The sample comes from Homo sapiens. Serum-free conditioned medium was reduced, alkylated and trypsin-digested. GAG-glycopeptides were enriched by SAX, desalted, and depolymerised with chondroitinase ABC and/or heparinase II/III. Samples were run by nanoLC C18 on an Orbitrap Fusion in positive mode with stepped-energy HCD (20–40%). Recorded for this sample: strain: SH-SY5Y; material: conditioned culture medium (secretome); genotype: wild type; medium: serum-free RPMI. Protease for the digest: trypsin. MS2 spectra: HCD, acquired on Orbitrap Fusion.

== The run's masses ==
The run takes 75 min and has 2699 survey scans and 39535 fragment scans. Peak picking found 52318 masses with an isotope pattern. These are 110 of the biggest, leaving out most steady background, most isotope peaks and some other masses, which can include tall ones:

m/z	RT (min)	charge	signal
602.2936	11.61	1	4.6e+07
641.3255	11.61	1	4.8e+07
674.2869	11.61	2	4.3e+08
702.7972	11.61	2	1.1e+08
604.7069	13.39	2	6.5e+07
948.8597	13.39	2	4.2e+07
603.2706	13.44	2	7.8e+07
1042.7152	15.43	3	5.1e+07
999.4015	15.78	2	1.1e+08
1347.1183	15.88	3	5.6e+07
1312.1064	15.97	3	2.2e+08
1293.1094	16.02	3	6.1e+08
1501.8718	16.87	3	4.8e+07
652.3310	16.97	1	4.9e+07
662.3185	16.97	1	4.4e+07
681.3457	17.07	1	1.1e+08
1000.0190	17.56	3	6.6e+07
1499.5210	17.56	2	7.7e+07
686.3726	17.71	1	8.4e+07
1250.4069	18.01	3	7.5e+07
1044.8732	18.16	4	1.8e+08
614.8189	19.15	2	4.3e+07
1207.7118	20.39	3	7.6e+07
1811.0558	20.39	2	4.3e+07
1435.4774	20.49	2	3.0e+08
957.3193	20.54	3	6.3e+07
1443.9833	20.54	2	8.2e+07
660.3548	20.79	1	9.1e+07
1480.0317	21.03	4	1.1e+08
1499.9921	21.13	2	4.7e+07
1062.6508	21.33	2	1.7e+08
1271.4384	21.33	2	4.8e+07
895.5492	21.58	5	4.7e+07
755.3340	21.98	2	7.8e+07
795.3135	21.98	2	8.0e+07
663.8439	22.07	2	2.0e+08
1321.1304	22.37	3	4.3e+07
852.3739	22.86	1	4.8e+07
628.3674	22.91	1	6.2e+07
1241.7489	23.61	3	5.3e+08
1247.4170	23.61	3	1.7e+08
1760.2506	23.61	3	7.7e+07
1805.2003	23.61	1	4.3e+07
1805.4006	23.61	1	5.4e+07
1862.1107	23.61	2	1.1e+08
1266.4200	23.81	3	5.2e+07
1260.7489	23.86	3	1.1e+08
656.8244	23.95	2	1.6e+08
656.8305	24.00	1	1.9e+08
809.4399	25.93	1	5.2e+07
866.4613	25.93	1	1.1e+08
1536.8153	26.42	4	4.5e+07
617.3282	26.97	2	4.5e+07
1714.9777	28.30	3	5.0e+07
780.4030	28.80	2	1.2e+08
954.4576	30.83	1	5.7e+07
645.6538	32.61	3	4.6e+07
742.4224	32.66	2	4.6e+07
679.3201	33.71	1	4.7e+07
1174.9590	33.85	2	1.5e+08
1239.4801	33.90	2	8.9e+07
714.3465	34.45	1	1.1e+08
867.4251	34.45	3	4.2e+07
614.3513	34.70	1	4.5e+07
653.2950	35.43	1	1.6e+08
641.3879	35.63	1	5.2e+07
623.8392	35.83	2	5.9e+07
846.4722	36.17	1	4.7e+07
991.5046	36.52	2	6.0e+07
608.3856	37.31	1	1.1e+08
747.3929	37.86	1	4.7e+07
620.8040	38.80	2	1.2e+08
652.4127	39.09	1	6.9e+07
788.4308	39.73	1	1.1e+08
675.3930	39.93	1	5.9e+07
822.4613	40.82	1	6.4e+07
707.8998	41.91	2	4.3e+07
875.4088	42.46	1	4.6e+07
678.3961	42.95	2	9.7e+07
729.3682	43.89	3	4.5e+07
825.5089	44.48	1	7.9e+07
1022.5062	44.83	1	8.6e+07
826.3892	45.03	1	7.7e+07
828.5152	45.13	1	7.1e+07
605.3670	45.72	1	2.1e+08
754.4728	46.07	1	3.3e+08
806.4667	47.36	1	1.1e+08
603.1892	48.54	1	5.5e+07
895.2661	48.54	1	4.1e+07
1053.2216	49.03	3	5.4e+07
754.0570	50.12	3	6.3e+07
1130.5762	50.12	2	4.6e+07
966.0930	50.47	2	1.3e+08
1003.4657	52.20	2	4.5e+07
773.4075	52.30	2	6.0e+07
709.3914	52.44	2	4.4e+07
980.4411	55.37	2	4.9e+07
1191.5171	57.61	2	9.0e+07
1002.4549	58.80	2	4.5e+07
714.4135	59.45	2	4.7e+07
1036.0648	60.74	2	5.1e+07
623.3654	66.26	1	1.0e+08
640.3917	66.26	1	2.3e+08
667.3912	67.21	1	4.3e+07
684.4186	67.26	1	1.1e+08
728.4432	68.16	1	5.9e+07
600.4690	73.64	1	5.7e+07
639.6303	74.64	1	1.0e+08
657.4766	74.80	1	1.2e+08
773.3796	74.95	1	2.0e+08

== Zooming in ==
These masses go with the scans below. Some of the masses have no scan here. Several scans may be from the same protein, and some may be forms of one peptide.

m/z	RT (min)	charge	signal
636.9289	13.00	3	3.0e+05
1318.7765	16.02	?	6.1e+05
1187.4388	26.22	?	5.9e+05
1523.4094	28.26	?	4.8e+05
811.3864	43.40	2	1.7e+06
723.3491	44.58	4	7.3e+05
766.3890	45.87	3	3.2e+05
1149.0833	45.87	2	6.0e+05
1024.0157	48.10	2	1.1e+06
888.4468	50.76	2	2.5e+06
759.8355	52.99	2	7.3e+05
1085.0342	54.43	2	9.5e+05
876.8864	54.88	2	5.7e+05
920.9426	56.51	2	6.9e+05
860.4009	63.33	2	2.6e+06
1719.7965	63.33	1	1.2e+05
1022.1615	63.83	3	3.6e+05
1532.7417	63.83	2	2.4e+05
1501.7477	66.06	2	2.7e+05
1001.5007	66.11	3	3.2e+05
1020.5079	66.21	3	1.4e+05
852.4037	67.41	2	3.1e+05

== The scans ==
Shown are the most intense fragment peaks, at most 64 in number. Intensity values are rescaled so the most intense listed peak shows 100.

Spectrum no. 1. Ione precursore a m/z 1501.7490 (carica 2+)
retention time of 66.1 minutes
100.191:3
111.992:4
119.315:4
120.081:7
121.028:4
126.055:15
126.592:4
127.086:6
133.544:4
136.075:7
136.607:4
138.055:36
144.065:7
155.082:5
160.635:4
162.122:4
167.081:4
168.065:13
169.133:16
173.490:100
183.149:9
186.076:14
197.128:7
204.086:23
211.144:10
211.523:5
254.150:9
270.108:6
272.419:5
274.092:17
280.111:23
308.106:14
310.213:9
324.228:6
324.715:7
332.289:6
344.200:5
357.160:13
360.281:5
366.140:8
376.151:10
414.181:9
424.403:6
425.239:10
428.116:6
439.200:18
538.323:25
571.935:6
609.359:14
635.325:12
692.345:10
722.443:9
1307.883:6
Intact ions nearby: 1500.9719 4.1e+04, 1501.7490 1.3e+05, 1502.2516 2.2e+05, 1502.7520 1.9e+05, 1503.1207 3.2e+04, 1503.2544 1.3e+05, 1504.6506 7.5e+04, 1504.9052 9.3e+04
Annotated peaks: 439.200: y3, 635.325: y5, 692.345: y6, 211.144: b2, 324.228: b3, 538.323: b5, 722.443: b7, 183.149: a2, 120.081: imm F, 136.075: imm Y
First choice: LPIVDIAPYDIGGPDQEFGVDVGPVC(cam)FL
P(correct): 90%

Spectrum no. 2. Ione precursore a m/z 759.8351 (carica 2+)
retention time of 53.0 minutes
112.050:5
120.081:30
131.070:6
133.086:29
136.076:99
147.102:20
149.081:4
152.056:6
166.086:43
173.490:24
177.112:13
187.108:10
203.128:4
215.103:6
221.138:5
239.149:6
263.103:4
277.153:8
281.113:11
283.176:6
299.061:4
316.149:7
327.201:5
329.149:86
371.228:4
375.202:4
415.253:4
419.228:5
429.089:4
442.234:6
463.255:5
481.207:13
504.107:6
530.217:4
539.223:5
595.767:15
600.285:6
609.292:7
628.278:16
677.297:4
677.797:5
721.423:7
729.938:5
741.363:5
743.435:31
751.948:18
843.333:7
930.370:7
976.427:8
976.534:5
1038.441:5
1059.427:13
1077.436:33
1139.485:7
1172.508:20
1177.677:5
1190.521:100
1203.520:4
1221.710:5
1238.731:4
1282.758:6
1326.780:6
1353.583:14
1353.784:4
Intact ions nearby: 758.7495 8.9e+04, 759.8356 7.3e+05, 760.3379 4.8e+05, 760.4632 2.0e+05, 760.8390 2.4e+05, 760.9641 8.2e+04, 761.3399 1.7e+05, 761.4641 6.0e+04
Annotated peaks: 166.086: y1, 329.149: y2, 442.234: y3, 1203.520: y10, 215.103: b2, 316.149: b3, 843.333: b8, 930.370: b9, 1077.436: b10, 1190.521: b11, 1353.583: b12, 1059.427: b10-H2O, 1172.508: b11-H2O, 187.108: a2, 277.153: internal LY, 120.081: imm F, 136.076: imm Y
First choice: DVTGPDEESFLYF
P(correct): 99%

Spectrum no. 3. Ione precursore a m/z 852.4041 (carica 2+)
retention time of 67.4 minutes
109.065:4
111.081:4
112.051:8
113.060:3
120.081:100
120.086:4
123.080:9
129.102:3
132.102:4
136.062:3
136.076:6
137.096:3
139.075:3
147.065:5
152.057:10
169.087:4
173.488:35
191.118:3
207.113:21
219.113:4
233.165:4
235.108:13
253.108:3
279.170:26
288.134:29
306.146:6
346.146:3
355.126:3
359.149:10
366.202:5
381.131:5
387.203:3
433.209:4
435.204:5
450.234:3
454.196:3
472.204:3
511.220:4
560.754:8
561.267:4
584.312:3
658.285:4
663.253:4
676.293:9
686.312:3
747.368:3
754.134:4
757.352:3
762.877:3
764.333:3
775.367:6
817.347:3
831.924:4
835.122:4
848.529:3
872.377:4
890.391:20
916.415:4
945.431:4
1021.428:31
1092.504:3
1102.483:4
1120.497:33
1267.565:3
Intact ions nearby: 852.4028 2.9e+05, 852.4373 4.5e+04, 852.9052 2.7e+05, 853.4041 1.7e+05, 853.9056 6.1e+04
Annotated peaks: 132.102: y1, 279.170: y2, 366.202: y3, 584.312: y5, 433.209: b4, 561.267: b5, 676.293: b6, 775.367: b7, 890.391: b8, 1021.428: b9, 1120.497: b10, 1267.565: b11, 658.285: b6-H2O, 757.352: b7-H2O, 872.377: b8-H2O, 1102.483: b10-H2O, 747.368: a7, 1092.504: a10, 191.118: internal FA-CO, 207.113: internal SF-CO, 219.113: internal FA, 235.108: internal SF, 288.134: internal FAS-H2O, 306.146: internal FAS, 346.146: internal VDM, 472.204: internal VEQD, 120.081: imm F
First choice: FGVEQDVDMVFASFI
P(correct): 99%

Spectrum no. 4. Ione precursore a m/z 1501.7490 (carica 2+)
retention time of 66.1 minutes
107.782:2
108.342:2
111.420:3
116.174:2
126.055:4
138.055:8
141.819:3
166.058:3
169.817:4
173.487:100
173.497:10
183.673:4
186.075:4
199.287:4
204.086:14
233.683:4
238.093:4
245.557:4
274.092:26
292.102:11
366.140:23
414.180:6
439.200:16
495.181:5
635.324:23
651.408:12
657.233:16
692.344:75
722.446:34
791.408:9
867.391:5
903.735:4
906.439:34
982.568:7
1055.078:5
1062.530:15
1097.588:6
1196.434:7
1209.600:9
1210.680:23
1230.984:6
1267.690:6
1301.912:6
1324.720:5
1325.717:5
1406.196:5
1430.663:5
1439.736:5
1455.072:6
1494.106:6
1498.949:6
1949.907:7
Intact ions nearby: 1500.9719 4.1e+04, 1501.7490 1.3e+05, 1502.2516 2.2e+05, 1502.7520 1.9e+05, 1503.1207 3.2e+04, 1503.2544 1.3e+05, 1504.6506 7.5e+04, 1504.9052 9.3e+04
The same precursor as scan 1 and at about the same time. The peaks in common include that scan's b7, y3, y5 and y6.
Annotated peaks: 439.200: y3, 635.324: y5, 692.344: y6, 791.408: y7, 906.439: y8, 1062.530: y10, 1209.600: y11, 651.408: b6, 722.446: b7, 982.568: b9, 1097.588: b10, 1210.680: b11, 1267.690: b12, 1324.720: b13, 414.180: internal GPVC(cam), 1325.717: b13 isotope
First choice: LPIVDIAPYDIGGPDQEFGVDVGPVC(cam)FL
P(correct): 99%

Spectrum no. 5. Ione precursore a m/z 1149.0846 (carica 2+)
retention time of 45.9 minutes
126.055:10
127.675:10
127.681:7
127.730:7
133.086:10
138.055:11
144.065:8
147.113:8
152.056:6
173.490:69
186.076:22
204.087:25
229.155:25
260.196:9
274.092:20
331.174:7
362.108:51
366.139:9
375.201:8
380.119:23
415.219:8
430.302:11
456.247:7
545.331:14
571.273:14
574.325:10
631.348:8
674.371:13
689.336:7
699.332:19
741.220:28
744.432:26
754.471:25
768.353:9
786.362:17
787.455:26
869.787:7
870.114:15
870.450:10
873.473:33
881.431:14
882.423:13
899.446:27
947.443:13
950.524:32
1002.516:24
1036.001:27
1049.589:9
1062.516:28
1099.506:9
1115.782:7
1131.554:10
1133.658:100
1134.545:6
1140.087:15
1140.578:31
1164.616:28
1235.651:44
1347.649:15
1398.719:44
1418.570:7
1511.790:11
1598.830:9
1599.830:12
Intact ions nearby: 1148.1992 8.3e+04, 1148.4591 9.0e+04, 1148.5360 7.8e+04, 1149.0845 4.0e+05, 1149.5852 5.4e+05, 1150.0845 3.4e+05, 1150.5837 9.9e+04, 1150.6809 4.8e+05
Annotated peaks: 147.113: y1, 260.196: y2, 430.302: y4, 545.331: y5, 674.371: y6, 787.455: y7, 950.524: y8, 1049.589: y9, 1164.616: y10, 1235.651: y11, 1398.719: y12, 1511.790: y13, 1598.830: y14, 1036.001: y18^2, 456.247: b4, 571.273: b5, 699.332: b6, 786.362: b7, 899.446: b8, 1062.516: b9, 1347.649: b12, 768.353: b7-H2O, 881.431: b8-H2O, 882.423: b8-NH3, 1140.087: prec-H2O^2, 1140.578: prec-NH3^2, 1599.830: y14 isotope
First choice: IINDDQSLYADVYLEDGLIK
P(correct): 99%

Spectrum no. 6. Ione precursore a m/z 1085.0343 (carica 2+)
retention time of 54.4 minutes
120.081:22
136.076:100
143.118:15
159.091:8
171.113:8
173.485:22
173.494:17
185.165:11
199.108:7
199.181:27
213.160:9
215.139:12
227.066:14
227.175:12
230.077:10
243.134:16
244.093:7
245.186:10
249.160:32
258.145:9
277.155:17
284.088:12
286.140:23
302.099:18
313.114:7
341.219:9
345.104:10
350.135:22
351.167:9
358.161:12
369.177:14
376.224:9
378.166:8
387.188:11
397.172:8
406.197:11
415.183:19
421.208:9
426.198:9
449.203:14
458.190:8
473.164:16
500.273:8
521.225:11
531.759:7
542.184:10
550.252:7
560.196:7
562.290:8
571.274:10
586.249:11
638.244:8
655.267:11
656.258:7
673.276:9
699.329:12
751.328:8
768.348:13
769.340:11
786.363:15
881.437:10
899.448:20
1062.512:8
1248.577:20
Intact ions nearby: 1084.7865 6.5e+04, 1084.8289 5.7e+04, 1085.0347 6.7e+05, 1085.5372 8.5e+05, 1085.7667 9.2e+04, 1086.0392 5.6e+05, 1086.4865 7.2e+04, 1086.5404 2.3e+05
Relative to scan 5, the neutral mass is about 128.10 Da lighter. Recurring here: that scan's b5, b6, b7, b8 and b9.
Annotated peaks: 245.186: y2, 227.175: b2, 341.219: b3, 571.274: b5, 699.329: b6, 786.363: b7, 899.448: b8, 1062.512: b9, 1248.577: b11, 768.348: b7-H2O, 769.340: b7-NH3, 881.437: b8-H2O, 199.181: a2, 284.088: internal EDG-H2O, 286.140: internal ADV, 302.099: internal EDG, 345.104: internal NDD, 350.135: internal YAD, 358.161: internal LED, 376.224: internal VYL, 378.166: internal DVY, 406.197: internal YLE, 415.183: internal LEDG, 449.203: internal YADV, 458.190: internal INDD, 473.164: internal NDDQ, 521.225: internal YLED, 136.076: imm Y
First choice: IINDDQSLYADVYLEDGLI
P(correct): 99%

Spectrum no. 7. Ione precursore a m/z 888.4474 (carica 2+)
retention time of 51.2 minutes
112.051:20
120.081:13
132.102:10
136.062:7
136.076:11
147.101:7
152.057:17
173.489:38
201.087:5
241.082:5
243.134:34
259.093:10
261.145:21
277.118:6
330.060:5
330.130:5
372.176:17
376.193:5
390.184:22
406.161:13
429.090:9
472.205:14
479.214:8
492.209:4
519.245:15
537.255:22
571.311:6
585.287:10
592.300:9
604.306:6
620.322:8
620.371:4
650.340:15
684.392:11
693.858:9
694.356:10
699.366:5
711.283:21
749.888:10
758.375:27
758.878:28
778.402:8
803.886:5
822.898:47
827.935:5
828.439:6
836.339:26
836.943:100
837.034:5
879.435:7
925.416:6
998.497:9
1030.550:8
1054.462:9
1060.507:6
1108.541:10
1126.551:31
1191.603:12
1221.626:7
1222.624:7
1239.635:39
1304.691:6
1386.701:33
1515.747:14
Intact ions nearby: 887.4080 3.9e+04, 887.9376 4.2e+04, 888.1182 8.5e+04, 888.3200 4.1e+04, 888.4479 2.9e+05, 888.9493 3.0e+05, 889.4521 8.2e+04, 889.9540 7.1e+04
Annotated peaks: 132.102: y1, 261.145: y2, 390.184: y3, 537.255: y4, 650.340: y5, 778.402: y6, 1191.603: y9, 1304.691: y10, 201.087: b2, 330.130: b3, 472.205: b5, 585.287: b6, 998.497: b9, 1126.551: b10, 1239.635: b11, 620.322: b11^2, 1386.701: b12, 693.858: b12^2, 1515.747: b13, 758.375: b13^2, 822.898: b14^2, 243.134: y2-H2O, 372.176: y3-H2O, 519.245: y4-H2O, 1108.541: b10-H2O, 1221.626: b11-H2O, 879.435: prec-H2O^2, 241.082: internal EE-H2O, 259.093: internal EE, 277.118: internal FE, 406.161: internal FEE, 120.081: imm F, 136.076: imm Y, 694.356: b12^2 isotope, 758.878: b13^2 isotope, 1222.624: b11-H2O isotope
First choice: EAEAAIYHLQLFEEL
P(correct): 99%

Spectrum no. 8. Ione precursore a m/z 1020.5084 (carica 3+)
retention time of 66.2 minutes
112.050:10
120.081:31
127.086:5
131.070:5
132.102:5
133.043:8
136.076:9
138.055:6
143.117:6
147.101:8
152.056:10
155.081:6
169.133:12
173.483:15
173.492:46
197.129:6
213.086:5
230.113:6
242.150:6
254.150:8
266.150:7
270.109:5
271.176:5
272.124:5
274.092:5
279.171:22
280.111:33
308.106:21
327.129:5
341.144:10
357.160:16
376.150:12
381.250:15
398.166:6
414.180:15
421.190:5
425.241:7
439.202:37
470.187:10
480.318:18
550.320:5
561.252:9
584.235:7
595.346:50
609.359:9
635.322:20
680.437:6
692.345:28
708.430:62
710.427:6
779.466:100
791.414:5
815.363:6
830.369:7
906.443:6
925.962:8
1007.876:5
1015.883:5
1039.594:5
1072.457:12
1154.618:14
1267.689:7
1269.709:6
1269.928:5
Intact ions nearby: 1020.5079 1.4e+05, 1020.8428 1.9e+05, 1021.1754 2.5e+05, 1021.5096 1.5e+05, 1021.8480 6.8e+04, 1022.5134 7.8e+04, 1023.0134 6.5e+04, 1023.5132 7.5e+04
Compared with scan 1, the neutral mass is about 57.02 Da heavier. Shared peaks include that scan's y3, y5 and y6. Shifted by that mass: scan 1's b3 to 381.250, b5 to 595.346, b7 to 779.466.
Annotated peaks: 132.102: y1, 279.171: y2, 439.202: y3, 635.322: y5, 692.345: y6, 791.414: y7, 906.443: y8, 381.250: b3, 480.318: b4, 595.346: b5, 708.430: b6, 779.466: b7, 1154.618: b10, 1267.689: b11, 421.190: y3-H2O, 143.117: a1, 680.437: a6, 127.086: internal GP-CO, 155.081: internal GP, 169.133: internal PV-CO, 197.129: internal PV, 213.086: internal PD, 254.150: internal VGP, 270.109: internal GPD, 272.124: internal GVD, 280.111: internal C(cam)F-CO, 308.106: internal C(cam)F, 327.129: internal GGPD, 341.144: internal PDQ, 357.160: internal PVC(cam), 376.150: internal PYD, 398.166: internal GPDQ, 414.180: internal GPVC(cam), 425.241: internal PIVD, 470.187: internal PDQE, 609.359: internal PIVDIA, 120.081: imm F, 133.043: imm C(cam), 136.076: imm Y
First choice: (cam)-LPIVDIAPYDIGGPDQEFGVDVGPVC(cam)FL
P(correct): 75%

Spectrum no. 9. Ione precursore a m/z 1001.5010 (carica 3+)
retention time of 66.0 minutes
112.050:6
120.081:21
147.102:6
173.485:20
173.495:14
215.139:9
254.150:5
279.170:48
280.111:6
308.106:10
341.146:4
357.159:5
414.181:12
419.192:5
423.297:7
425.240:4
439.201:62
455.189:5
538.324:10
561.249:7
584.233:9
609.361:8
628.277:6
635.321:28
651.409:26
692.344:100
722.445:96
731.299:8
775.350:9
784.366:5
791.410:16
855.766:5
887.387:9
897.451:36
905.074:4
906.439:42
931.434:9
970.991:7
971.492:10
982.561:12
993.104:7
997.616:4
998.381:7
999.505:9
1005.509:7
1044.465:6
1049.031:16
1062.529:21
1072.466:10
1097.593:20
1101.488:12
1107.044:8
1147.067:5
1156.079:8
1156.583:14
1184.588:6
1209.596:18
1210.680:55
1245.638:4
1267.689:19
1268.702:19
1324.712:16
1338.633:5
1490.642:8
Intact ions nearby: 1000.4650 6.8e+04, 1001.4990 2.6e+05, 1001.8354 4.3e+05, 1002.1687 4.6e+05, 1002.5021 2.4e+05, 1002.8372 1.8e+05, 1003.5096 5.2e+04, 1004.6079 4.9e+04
The same neutral mass as scan 1, at another charge and at about the same time. The peaks in common include that scan's b5, b7, y3, y5 and y6.
Annotated peaks: 279.170: y2, 439.201: y3, 635.321: y5, 692.344: y6, 791.410: y7, 906.439: y8, 1005.509: y9, 1062.529: y10, 1209.596: y11, 1338.633: y12, 423.297: b4, 538.324: b5, 651.409: b6, 722.445: b7, 982.561: b9, 1097.593: b10, 1210.680: b11, 1267.689: b12, 1324.712: b13, 254.150: internal VGP, 280.111: internal C(cam)F-CO, 308.106: internal C(cam)F, 341.146: internal PDQ, 357.159: internal PVC(cam), 414.181: internal GPVC(cam), 419.192: internal FGVD, 425.240: internal PIVD, 609.361: internal PIVDIA, 120.081: imm F, 1268.702: b12 isotope
First choice: LPIVDIAPYDIGGPDQEFGVDVGPVC(cam)FL
P(correct): 99%

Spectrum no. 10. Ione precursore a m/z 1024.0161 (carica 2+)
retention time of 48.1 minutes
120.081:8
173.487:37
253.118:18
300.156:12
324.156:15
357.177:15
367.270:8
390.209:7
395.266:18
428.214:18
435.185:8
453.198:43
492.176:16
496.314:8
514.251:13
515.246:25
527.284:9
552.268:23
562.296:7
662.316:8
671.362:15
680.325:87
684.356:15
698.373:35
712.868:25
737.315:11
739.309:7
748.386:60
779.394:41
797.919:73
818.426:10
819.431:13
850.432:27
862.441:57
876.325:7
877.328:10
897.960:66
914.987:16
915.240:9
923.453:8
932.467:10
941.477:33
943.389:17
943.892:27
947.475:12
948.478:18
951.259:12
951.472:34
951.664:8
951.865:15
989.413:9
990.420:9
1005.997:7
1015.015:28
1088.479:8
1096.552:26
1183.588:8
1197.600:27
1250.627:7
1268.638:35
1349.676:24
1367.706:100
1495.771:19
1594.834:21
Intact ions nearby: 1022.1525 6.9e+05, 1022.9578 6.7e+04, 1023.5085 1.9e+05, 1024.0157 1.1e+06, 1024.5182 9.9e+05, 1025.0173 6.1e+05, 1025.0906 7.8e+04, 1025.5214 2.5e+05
Annotated peaks: 253.118: y2, 324.156: y3, 453.198: y4, 552.268: y5, 680.325: y7, 779.394: y8, 850.432: y9, 951.472: y10, 395.266: b4, 496.314: b5, 698.373: b7, 1096.552: b11, 1197.600: b12, 1268.638: b13, 1367.706: b14, 1495.771: b16, 1594.834: b17, 435.185: y4-H2O, 662.316: y7-H2O, 1250.627: b13-H2O, 367.270: a4, 1015.015: prec-H2O^2, 300.156: internal AVE, 357.177: internal GAVE, 514.251: internal PITSD, 120.081: imm F
First choice: LAPITSDPTEATAVGAVEASF
P(correct): 99%

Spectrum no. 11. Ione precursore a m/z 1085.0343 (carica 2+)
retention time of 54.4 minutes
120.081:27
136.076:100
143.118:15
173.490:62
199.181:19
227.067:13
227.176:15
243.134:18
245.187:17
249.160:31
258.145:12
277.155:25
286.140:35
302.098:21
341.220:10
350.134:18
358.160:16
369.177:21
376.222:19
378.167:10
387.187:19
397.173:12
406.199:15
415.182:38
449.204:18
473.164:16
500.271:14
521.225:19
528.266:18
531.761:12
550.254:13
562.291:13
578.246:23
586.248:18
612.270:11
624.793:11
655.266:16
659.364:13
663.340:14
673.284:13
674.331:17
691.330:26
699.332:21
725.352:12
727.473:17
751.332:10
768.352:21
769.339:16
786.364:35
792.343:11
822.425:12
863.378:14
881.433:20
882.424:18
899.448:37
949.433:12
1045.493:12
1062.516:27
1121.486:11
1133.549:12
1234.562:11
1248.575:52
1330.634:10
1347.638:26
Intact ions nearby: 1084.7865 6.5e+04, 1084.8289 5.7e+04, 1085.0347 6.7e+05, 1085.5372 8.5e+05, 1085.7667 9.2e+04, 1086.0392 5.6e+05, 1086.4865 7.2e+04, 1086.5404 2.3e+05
The same precursor as scan 6 and at about the same time. The peaks in common include that scan's b2, b3, b6, b7, b8, b9, b11 and y2.
Annotated peaks: 245.187: y2, 659.364: y6, 822.425: y7, 227.176: b2, 341.220: b3, 699.332: b6, 786.364: b7, 899.448: b8, 1062.516: b9, 1133.549: b10, 1248.575: b11, 1347.638: b12, 528.266: y5-H2O, 768.352: b7-H2O, 769.339: b7-NH3, 881.433: b8-H2O, 882.424: b8-NH3, 1045.493: b9-NH3, 199.181: a2, 286.140: internal ADV, 302.098: internal EDG, 350.134: internal YAD, 358.160: internal LED, 376.222: internal VYL, 378.167: internal DVY, 406.199: internal YLE, 415.182: internal LEDG, 449.204: internal YADV, 473.164: internal NDDQ, 521.225: internal YLED, 136.076: imm Y
First choice: IINDDQSLYADVYLEDGLI
P(correct): 99%

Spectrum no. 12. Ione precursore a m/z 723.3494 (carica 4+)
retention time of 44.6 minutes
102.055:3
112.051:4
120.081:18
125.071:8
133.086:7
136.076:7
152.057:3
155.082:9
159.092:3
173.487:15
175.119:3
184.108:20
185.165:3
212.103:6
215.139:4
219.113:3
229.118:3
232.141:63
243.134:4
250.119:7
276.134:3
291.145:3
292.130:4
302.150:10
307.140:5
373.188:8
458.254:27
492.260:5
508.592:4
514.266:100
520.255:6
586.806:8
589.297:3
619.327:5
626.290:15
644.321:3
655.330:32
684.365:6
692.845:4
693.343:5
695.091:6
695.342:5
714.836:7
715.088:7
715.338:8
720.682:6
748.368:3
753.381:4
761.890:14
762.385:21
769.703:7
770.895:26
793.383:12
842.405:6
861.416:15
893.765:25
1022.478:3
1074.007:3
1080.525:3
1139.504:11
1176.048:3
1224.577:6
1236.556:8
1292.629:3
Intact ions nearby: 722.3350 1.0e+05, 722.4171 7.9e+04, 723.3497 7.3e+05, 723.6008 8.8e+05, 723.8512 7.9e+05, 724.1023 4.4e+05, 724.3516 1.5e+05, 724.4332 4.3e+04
Annotated peaks: 175.119: y1, 232.141: y2, 589.297: y5, 458.254: y8^2, 586.806: y11^2, 644.321: y12^2, 770.895: y14^2, 514.266: y14^3, 1080.525: y19^2, 720.682: y19^3, 769.703: y20^3, 793.383: y21^3, 842.405: y22^3, 861.416: y23^3, 893.765: y24^3, 212.103: b2, 761.890: y14-H2O^2, 762.385: y14-NH3^2, 1022.478: y18-NH3^2, 291.145: b3-H2O, 292.130: b3-NH3, 184.108: a2, 155.082: internal PG, 215.139: internal EL-CO, 219.113: internal FA, 229.118: internal VE, 243.134: internal EL, 276.134: internal GFA, 302.150: internal PGF, 373.188: internal PGFA, 520.255: internal PGFAF, 619.327: internal PGFAFV, 626.290: internal PRDAAD, 102.055: imm E, 120.081: imm F
First choice: NPPGFAFVEFEDPRDAADAVRELDGR
P(correct): 99%

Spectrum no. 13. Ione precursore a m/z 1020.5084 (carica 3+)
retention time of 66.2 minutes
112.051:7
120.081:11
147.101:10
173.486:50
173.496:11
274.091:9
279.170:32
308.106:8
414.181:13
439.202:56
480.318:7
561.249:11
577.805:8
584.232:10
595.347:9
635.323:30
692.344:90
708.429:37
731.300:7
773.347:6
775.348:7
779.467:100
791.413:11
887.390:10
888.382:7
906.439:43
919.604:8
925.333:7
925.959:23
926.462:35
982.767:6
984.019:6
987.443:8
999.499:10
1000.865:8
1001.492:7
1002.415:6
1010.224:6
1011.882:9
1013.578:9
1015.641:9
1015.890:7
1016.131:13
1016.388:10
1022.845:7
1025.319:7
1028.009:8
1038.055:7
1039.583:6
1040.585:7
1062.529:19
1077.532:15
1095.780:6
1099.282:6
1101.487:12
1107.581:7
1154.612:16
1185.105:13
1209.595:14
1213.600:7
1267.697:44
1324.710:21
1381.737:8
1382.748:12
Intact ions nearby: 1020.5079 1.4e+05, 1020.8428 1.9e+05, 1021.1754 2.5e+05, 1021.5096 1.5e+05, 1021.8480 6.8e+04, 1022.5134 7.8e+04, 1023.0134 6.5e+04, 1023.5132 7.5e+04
Annotated peaks: no assignments
First choice: no reliable match

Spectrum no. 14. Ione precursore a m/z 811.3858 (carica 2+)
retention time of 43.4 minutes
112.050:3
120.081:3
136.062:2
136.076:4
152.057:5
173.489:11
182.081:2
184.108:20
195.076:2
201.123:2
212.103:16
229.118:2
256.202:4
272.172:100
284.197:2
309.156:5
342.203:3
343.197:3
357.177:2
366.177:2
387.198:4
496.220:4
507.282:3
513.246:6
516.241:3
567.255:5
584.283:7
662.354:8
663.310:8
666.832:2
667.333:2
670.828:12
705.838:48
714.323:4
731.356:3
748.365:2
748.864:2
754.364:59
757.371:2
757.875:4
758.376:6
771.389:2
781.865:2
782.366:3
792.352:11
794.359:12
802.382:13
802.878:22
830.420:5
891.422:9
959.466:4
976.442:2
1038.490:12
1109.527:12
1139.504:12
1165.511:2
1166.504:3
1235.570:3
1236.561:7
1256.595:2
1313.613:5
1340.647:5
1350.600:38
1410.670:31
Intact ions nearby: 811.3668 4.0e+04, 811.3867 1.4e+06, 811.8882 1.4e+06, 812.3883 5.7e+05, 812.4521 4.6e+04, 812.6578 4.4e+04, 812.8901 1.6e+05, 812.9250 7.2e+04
Annotated peaks: 272.172: y2, 387.198: y3, 516.241: y4, 663.310: y5, 792.352: y6, 891.422: y7, 1038.490: y8, 1109.527: y9, 1256.595: y10, 1313.613: y11, 1410.670: y12, 705.838: y12^2, 754.364: y13^2, 212.103: b2, 309.156: b3, 366.177: b4, 513.246: b5, 584.283: b6, 731.356: b7, 830.420: b8, 959.466: b9, 1235.570: b11, 1350.600: b12, 195.076: b2-NH3, 496.220: b5-NH3, 567.255: b6-NH3, 714.323: b7-NH3, 184.108: a2, 802.382: prec-H2O^2, 802.878: prec-NH3^2, 201.123: internal VE-CO, 229.118: internal VE, 120.081: imm F
First choice: NPPGFAFVEFEDPR
P(correct): 99%

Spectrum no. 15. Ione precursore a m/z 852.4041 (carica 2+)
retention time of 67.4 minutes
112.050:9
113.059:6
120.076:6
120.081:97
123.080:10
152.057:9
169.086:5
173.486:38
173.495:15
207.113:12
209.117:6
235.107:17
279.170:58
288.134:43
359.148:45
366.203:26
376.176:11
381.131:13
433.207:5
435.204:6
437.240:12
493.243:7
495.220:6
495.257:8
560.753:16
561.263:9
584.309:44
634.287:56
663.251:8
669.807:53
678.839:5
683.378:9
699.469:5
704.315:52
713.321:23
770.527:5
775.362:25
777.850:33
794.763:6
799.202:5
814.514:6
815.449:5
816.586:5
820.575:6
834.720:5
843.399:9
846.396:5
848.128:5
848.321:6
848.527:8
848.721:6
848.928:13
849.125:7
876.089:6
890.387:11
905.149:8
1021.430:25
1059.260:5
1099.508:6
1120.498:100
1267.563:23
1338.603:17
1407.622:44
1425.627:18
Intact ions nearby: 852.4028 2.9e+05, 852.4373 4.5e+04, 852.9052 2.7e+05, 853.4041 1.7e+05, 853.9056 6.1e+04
The same precursor as scan 3 and at about the same time. Recurring here: that scan's b7, b8, b9, b10, b11, y2, y3 and y5.
Annotated peaks: 279.170: y2, 366.203: y3, 437.240: y4, 584.309: y5, 683.378: y6, 433.207: b4, 561.263: b5, 775.362: b7, 890.387: b8, 1021.430: b9, 1120.498: b10, 1267.563: b11, 1338.603: b12, 1425.627: b13, 1407.622: b13-H2O, 843.399: prec-H2O^2, 207.113: internal SF-CO, 235.107: internal SF, 120.081: imm F
First choice: FGVEQDVDMVFASFI
P(correct): 99%

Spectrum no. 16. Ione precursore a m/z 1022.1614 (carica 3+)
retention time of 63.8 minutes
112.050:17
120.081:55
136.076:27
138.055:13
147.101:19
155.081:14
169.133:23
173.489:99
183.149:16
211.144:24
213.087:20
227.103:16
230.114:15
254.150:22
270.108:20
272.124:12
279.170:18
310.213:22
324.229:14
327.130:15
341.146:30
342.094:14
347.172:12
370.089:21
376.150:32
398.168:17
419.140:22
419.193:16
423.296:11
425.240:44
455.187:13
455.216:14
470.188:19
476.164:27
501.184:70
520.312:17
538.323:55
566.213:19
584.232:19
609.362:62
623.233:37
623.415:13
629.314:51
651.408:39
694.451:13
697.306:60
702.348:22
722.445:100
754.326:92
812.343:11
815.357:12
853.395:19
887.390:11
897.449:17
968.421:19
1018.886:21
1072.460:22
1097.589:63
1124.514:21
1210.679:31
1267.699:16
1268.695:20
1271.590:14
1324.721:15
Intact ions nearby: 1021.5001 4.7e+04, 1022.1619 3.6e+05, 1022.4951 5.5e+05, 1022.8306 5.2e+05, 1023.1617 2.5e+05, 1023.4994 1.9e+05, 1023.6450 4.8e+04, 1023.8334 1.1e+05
Relative to scan 1, this peptide measures about 61.98 Da heavier. Recurring here: that scan's b2, b3, b5 and b7. Shifted by that mass: scan 1's y3 to 501.184, y5 to 697.306, y6 to 754.326.
Annotated peaks: 279.170: y2, 501.184: y3, 697.306: y5, 754.326: y6, 853.395: y7, 968.421: y8, 1124.514: y10, 1271.590: y11, 211.144: b2, 324.229: b3, 423.296: b4, 538.323: b5, 651.408: b6, 722.445: b7, 1097.589: b10, 1210.679: b11, 1267.699: b12, 1324.721: b13, 520.312: b5-H2O, 183.149: a2, 623.415: a6, 694.451: a7, 155.081: internal GP, 213.087: internal PD, 254.150: internal VGP, 270.108: internal GPD, 272.124: internal GVD, 310.213: internal PIV, 327.130: internal GGPD, 341.146: internal PDQ, 342.094: internal C(cys)F-CO, 370.089: internal C(cys)F, 376.150: internal PYD, 398.168: internal GPDQ, 419.140: internal PVC(cys), 419.193: internal FGVD, 425.240: internal PIVD, 470.188: internal PDQE, 476.164: internal GPVC(cys), 566.213: internal PVC(cys)F, 609.362: internal PIVDIA, 120.081: imm F, 136.076: imm Y, 1268.695: b12 isotope
First choice: LPIVDIAPYDIGGPDQEFGVDVGPVC(cys)FL
P(correct): 90%

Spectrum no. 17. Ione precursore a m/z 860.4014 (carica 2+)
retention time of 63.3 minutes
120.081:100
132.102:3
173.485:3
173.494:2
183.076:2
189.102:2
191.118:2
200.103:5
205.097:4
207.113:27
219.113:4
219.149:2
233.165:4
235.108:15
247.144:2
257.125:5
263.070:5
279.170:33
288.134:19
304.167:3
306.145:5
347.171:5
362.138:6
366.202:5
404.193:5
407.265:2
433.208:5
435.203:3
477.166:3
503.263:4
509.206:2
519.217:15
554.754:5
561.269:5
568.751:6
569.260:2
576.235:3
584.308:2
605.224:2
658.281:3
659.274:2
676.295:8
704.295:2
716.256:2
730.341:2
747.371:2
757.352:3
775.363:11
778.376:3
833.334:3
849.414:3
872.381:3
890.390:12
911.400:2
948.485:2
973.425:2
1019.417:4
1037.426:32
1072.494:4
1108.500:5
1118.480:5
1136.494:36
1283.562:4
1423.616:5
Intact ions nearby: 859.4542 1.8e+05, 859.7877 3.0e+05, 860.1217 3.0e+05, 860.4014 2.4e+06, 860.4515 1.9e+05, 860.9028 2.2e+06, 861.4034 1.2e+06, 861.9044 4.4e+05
Compared with scan 3, the neutral mass is about 15.99 Da heavier. Recurring here: that scan's b5, b6, b7, b8, y1, y2, y3 and y5. Moved by the same mass: that scan's b9 to 1037.426, b10 to 1136.494, b11 to 1283.562.
Annotated peaks: 132.102: y1, 279.170: y2, 366.202: y3, 584.308: y5, 205.097: b2, 304.167: b3, 433.208: b4, 561.269: b5, 676.295: b6, 775.363: b7, 890.390: b8, 1037.426: b9, 1136.494: b10, 1283.562: b11, 658.281: b6-H2O, 757.352: b7-H2O, 872.381: b8-H2O, 973.425: b9-CH4SO, 1019.417: b9-H2O, 1072.494: b10-CH4SO, 1118.480: b10-H2O, 1423.616: b13-H2O, 747.371: a7, 1108.500: a10, 191.118: internal FA-CO, 207.113: internal SF-CO, 219.113: internal FA, 219.149: internal VF-CO, 235.108: internal SF, 247.144: internal VF, 263.070: internal DM(ox), 288.134: internal FAS-H2O, 306.145: internal FAS, 362.138: internal VDM(ox), 477.166: internal DVDM(ox), 509.206: internal DM(ox)VF, 120.081: imm F
First choice: FGVEQDVDM(ox)VFASFI
P(correct): 99%

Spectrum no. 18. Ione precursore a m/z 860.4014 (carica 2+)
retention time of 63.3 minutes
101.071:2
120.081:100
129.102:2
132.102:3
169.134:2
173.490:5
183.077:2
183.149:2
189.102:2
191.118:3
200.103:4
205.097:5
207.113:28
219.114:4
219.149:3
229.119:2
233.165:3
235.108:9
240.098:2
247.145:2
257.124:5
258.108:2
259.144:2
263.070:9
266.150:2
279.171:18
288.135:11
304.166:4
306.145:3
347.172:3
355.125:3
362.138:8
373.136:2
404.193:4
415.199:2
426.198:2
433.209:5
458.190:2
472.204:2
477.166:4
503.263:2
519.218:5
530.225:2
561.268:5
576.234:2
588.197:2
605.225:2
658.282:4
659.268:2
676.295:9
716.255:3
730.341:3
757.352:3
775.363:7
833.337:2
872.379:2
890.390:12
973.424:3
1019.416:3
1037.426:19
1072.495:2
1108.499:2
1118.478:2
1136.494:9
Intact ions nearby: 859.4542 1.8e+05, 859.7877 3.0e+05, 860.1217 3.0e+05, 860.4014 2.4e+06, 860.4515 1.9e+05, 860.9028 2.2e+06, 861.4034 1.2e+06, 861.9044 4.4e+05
The same precursor as scan 17 and at about the same time. The peaks in common include that scan's b5, b6, b7, b8, b9, b10, y1 and y2.
Annotated peaks: 132.102: y1, 279.171: y2, 205.097: b2, 304.166: b3, 433.209: b4, 561.268: b5, 676.295: b6, 775.363: b7, 890.390: b8, 1037.426: b9, 1136.494: b10, 415.199: b4-H2O, 658.282: b6-H2O, 659.268: b6-NH3, 757.352: b7-H2O, 872.379: b8-H2O, 973.424: b9-CH4SO, 1019.416: b9-H2O, 1072.495: b10-CH4SO, 1118.478: b10-H2O, 1108.499: a10, 191.118: internal FA-CO, 207.113: internal SF-CO, 219.114: internal FA, 219.149: internal VF-CO, 229.119: internal VE, 235.108: internal SF, 240.098: internal EQ-H2O, 247.145: internal VF, 258.108: internal EQ, 263.070: internal DM(ox), 288.135: internal FAS-H2O, 306.145: internal FAS, 355.125: internal EQD-H2O, 362.138: internal VDM(ox), 373.136: internal EQD, 458.190: internal QDVD, 472.204: internal VEQD, 477.166: internal DVDM(ox), 101.071: imm Q, 120.081: imm F
First choice: FGVEQDVDM(ox)VFASFI
P(correct): 99%

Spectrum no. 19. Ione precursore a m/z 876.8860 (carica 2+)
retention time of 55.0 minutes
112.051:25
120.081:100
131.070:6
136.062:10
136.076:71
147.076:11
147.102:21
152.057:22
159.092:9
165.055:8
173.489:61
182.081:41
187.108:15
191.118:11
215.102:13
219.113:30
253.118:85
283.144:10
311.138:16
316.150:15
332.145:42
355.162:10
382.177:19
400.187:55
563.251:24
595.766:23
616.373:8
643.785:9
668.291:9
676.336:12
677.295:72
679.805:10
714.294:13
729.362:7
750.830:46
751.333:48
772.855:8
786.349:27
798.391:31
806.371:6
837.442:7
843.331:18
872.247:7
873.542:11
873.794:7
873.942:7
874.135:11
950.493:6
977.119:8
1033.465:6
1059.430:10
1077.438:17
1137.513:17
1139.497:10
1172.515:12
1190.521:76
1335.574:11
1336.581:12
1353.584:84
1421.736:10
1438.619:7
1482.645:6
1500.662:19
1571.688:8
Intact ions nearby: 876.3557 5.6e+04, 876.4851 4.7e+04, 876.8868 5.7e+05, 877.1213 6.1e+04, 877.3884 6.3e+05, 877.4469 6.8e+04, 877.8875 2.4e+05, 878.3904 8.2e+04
Compared with scan 2, this peptide measures about 234.10 Da heavier. Recurring here: that scan's b2, b3, b8, b10, b11 and b12. Shifted by that mass: scan 2's y1 to 400.187 (y3 here), y2 to 563.251 (y4 here), y3 to 676.336 (y5 here).
Annotated peaks: 182.081: y1, 253.118: y2, 400.187: y3, 563.251: y4, 676.336: y5, 215.102: b2, 316.150: b3, 714.294: b7, 843.331: b8, 1077.438: b10, 1190.521: b11, 1353.584: b12, 1500.662: b13, 1571.688: b14, 382.177: y3-H2O, 355.162: b4-H2O, 1059.430: b10-H2O, 1172.515: b11-H2O, 1335.574: b12-H2O, 1482.645: b13-H2O, 187.108: a2, 191.118: internal FA-CO, 219.113: internal FA, 283.144: internal YF-CO, 311.138: internal YF, 120.081: imm F, 136.076: imm Y, 1336.581: b12-H2O isotope
First choice: DVTGPDEESFLYFAY
P(correct): 99%

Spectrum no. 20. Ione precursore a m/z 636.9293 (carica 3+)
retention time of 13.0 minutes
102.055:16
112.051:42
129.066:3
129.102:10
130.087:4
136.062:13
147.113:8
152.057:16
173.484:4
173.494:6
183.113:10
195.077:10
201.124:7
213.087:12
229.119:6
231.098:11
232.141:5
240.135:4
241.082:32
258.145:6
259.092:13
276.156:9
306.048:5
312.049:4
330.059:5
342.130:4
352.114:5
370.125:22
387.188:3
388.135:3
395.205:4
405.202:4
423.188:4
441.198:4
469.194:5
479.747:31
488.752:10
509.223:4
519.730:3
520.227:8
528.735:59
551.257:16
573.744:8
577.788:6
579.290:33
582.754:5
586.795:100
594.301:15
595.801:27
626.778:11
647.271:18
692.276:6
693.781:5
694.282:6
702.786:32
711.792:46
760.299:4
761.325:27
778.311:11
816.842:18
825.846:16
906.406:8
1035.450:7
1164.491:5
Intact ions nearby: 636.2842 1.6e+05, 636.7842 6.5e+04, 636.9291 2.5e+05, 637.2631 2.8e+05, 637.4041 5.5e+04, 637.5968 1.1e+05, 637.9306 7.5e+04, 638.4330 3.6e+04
Annotated peaks: 147.113: y1, 276.156: y2, 405.202: y3, 520.227: y4, 778.311: y6, 906.406: y7, 1035.450: y8, 1164.491: y9, 582.754: y9^2, 647.271: y10^2, 711.792: y11^2, 761.325: y12^2, 825.846: y13^2, 259.092: b2, 388.135: b3, 129.102: y1-H2O, 130.087: y1-NH3, 258.145: y2-H2O, 387.188: y3-H2O, 760.299: y6-H2O, 509.223: y8-H2O^2, 573.744: y9-H2O^2, 702.786: y11-H2O^2, 816.842: y13-H2O^2, 241.082: b2-H2O, 370.125: b3-H2O, 469.194: b4-H2O, 102.055: a1, 231.098: a2, 201.124: internal EV-CO, 229.119: internal EV
First choice: EEEVEEEEKEEDEEK
P(correct): 99%

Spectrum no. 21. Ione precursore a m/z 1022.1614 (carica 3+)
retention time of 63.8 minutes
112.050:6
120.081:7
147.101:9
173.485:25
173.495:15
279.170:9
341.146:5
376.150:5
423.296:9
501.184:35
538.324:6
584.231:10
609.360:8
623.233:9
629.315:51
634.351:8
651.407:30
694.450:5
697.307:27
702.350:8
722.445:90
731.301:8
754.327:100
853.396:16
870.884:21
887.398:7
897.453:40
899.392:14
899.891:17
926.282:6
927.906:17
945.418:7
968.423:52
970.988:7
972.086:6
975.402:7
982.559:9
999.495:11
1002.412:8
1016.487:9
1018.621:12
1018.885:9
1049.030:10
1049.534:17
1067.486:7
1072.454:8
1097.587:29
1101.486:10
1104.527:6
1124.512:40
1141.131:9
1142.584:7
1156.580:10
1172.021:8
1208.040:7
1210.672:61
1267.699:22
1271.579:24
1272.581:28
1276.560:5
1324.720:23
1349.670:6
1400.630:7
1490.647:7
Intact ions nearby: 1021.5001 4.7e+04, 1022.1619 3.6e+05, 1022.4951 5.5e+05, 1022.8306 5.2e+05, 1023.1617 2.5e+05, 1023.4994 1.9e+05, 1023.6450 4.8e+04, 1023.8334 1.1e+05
The same precursor as scan 16 and at about the same time. Shared peaks include scan 16's y2, y3, y5, y6, y7, y8, y10 and y11.
Annotated peaks: 279.170: y2, 501.184: y3, 697.307: y5, 754.327: y6, 853.396: y7, 968.423: y8, 1067.486: y9, 1124.512: y10, 1271.579: y11, 1400.630: y12, 423.296: b4, 538.324: b5, 651.407: b6, 722.445: b7, 982.559: b9, 1097.587: b10, 1210.672: b11, 1267.699: b12, 1324.720: b13, 694.450: a7, 1016.487: prec-NH3^3, 341.146: internal PDQ, 376.150: internal PYD, 609.360: internal PIVDIA, 120.081: imm F, 1272.581: y11 isotope
First choice: LPIVDIAPYDIGGPDQEFGVDVGPVC(cys)FL
P(correct): 90%

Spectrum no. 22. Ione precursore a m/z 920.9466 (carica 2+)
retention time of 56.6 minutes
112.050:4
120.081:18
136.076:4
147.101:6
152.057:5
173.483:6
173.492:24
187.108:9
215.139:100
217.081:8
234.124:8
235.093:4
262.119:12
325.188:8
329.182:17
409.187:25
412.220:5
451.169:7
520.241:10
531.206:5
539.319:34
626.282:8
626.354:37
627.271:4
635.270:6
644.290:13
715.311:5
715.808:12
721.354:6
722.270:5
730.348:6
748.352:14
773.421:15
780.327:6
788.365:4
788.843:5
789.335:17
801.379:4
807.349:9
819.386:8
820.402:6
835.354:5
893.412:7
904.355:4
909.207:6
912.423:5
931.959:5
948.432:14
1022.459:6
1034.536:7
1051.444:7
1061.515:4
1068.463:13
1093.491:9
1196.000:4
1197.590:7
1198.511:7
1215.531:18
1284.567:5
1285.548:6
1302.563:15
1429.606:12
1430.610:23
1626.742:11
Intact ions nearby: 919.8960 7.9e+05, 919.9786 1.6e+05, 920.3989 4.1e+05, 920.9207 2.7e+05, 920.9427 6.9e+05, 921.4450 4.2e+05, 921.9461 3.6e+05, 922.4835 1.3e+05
Annotated peaks: 215.139: y2, 329.182: y3, 539.319: y5, 626.354: y6, 773.421: y7, 1034.536: y9, 1197.590: y10, 531.206: b5, 644.290: b6, 807.349: b7, 1068.463: b9, 1215.531: b10, 1302.563: b11, 1626.742: b14, 626.282: b6-H2O, 789.335: b7-H2O, 1051.444: b9-NH3, 1198.511: b10-NH3, 1285.548: b11-NH3, 912.423: prec-NH3^2, 234.124: internal NF-CO, 262.119: internal NF, 325.188: internal PLN, 409.187: internal NFF, 412.220: internal SPLN, 120.081: imm F, 136.076: imm Y
First choice: ATENDIYNFFSPLNPV
P(correct): 90%

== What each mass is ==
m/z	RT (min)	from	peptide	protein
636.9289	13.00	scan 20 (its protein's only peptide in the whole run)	EEEVEEEEKEEDEEK	HIRIP3 (rests on one peptide)
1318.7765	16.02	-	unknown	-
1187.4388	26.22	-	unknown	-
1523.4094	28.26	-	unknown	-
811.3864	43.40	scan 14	NPPGFAFVEFEDPR	SRSF3 (or a close relative)
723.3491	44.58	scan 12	NPPGFAFVEFEDPRDAADAVRELDGR	SRSF3
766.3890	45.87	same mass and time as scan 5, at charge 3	IINDDQSLYADVYLEDGLIK	CRMP1
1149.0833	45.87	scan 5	IINDDQSLYADVYLEDGLIK	CRMP1
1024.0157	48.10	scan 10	LAPITSDPTEATAVGAVEASF	PKM
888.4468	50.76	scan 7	EAEAAIYHLQLFEEL	PKM
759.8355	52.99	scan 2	DVTGPDEESFLYF	GGCT
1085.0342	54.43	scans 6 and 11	IINDDQSLYADVYLEDGLI	CRMP1
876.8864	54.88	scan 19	DVTGPDEESFLYFAY	GGCT
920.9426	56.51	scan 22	ATENDIYNFFSPLNPV	HNRNPH1 (or a close relative)
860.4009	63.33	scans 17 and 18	FGVEQDVDM(ox)VFASFI	PKM
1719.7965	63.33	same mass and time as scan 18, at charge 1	FGVEQDVDM(ox)VFASFI	PKM
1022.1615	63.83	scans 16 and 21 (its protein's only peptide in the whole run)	LPIVDIAPYDIGGPDQEFGVDVGPVC(cys)FL	COL3A1 (rests on one peptide)
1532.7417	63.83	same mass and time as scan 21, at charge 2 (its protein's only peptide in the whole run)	LPIVDIAPYDIGGPDQEFGVDVGPVC(cys)FL	COL3A1 (rests on one peptide)
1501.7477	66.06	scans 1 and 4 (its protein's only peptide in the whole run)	LPIVDIAPYDIGGPDQEFGVDVGPVC(cam)FL	COL3A1 (rests on one peptide)
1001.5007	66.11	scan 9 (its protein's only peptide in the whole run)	LPIVDIAPYDIGGPDQEFGVDVGPVC(cam)FL	COL3A1 (rests on one peptide)
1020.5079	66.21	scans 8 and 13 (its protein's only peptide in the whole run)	(cam)-LPIVDIAPYDIGGPDQEFGVDVGPVC(cam)FL (uncertain)	COL3A1, if the peptide is right (rests on one peptide)
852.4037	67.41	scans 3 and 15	FGVEQDVDMVFASFI	PKM

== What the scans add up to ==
- Scans 2 and 19: 2 peptides of Gamma-glutamylcyclotransferase (GGCT, O75223). These scans cover residues 8-22 of its 188 residues.
- Scans 3, 7, 10, 15, 17 and 18: 3 peptides of Pyruvate kinase PKM (PKM, P14618). These scans cover residues 231-245, 384-398 and 401-421 of its 531 residues.
- Scans 5, 6 and 11: 2 peptides of Dihydropyrimidinase-related protein 1 (CRMP1, Q14194). These scans cover residues 24-43 of its 572 residues.
- Scans 12 and 14: 2 peptides of Serine/arginine-rich splicing factor 3 (SRSF3, P84103). These scans cover residues 44-69 of its 164 residues. 1 of the peptides could also come from a close relative.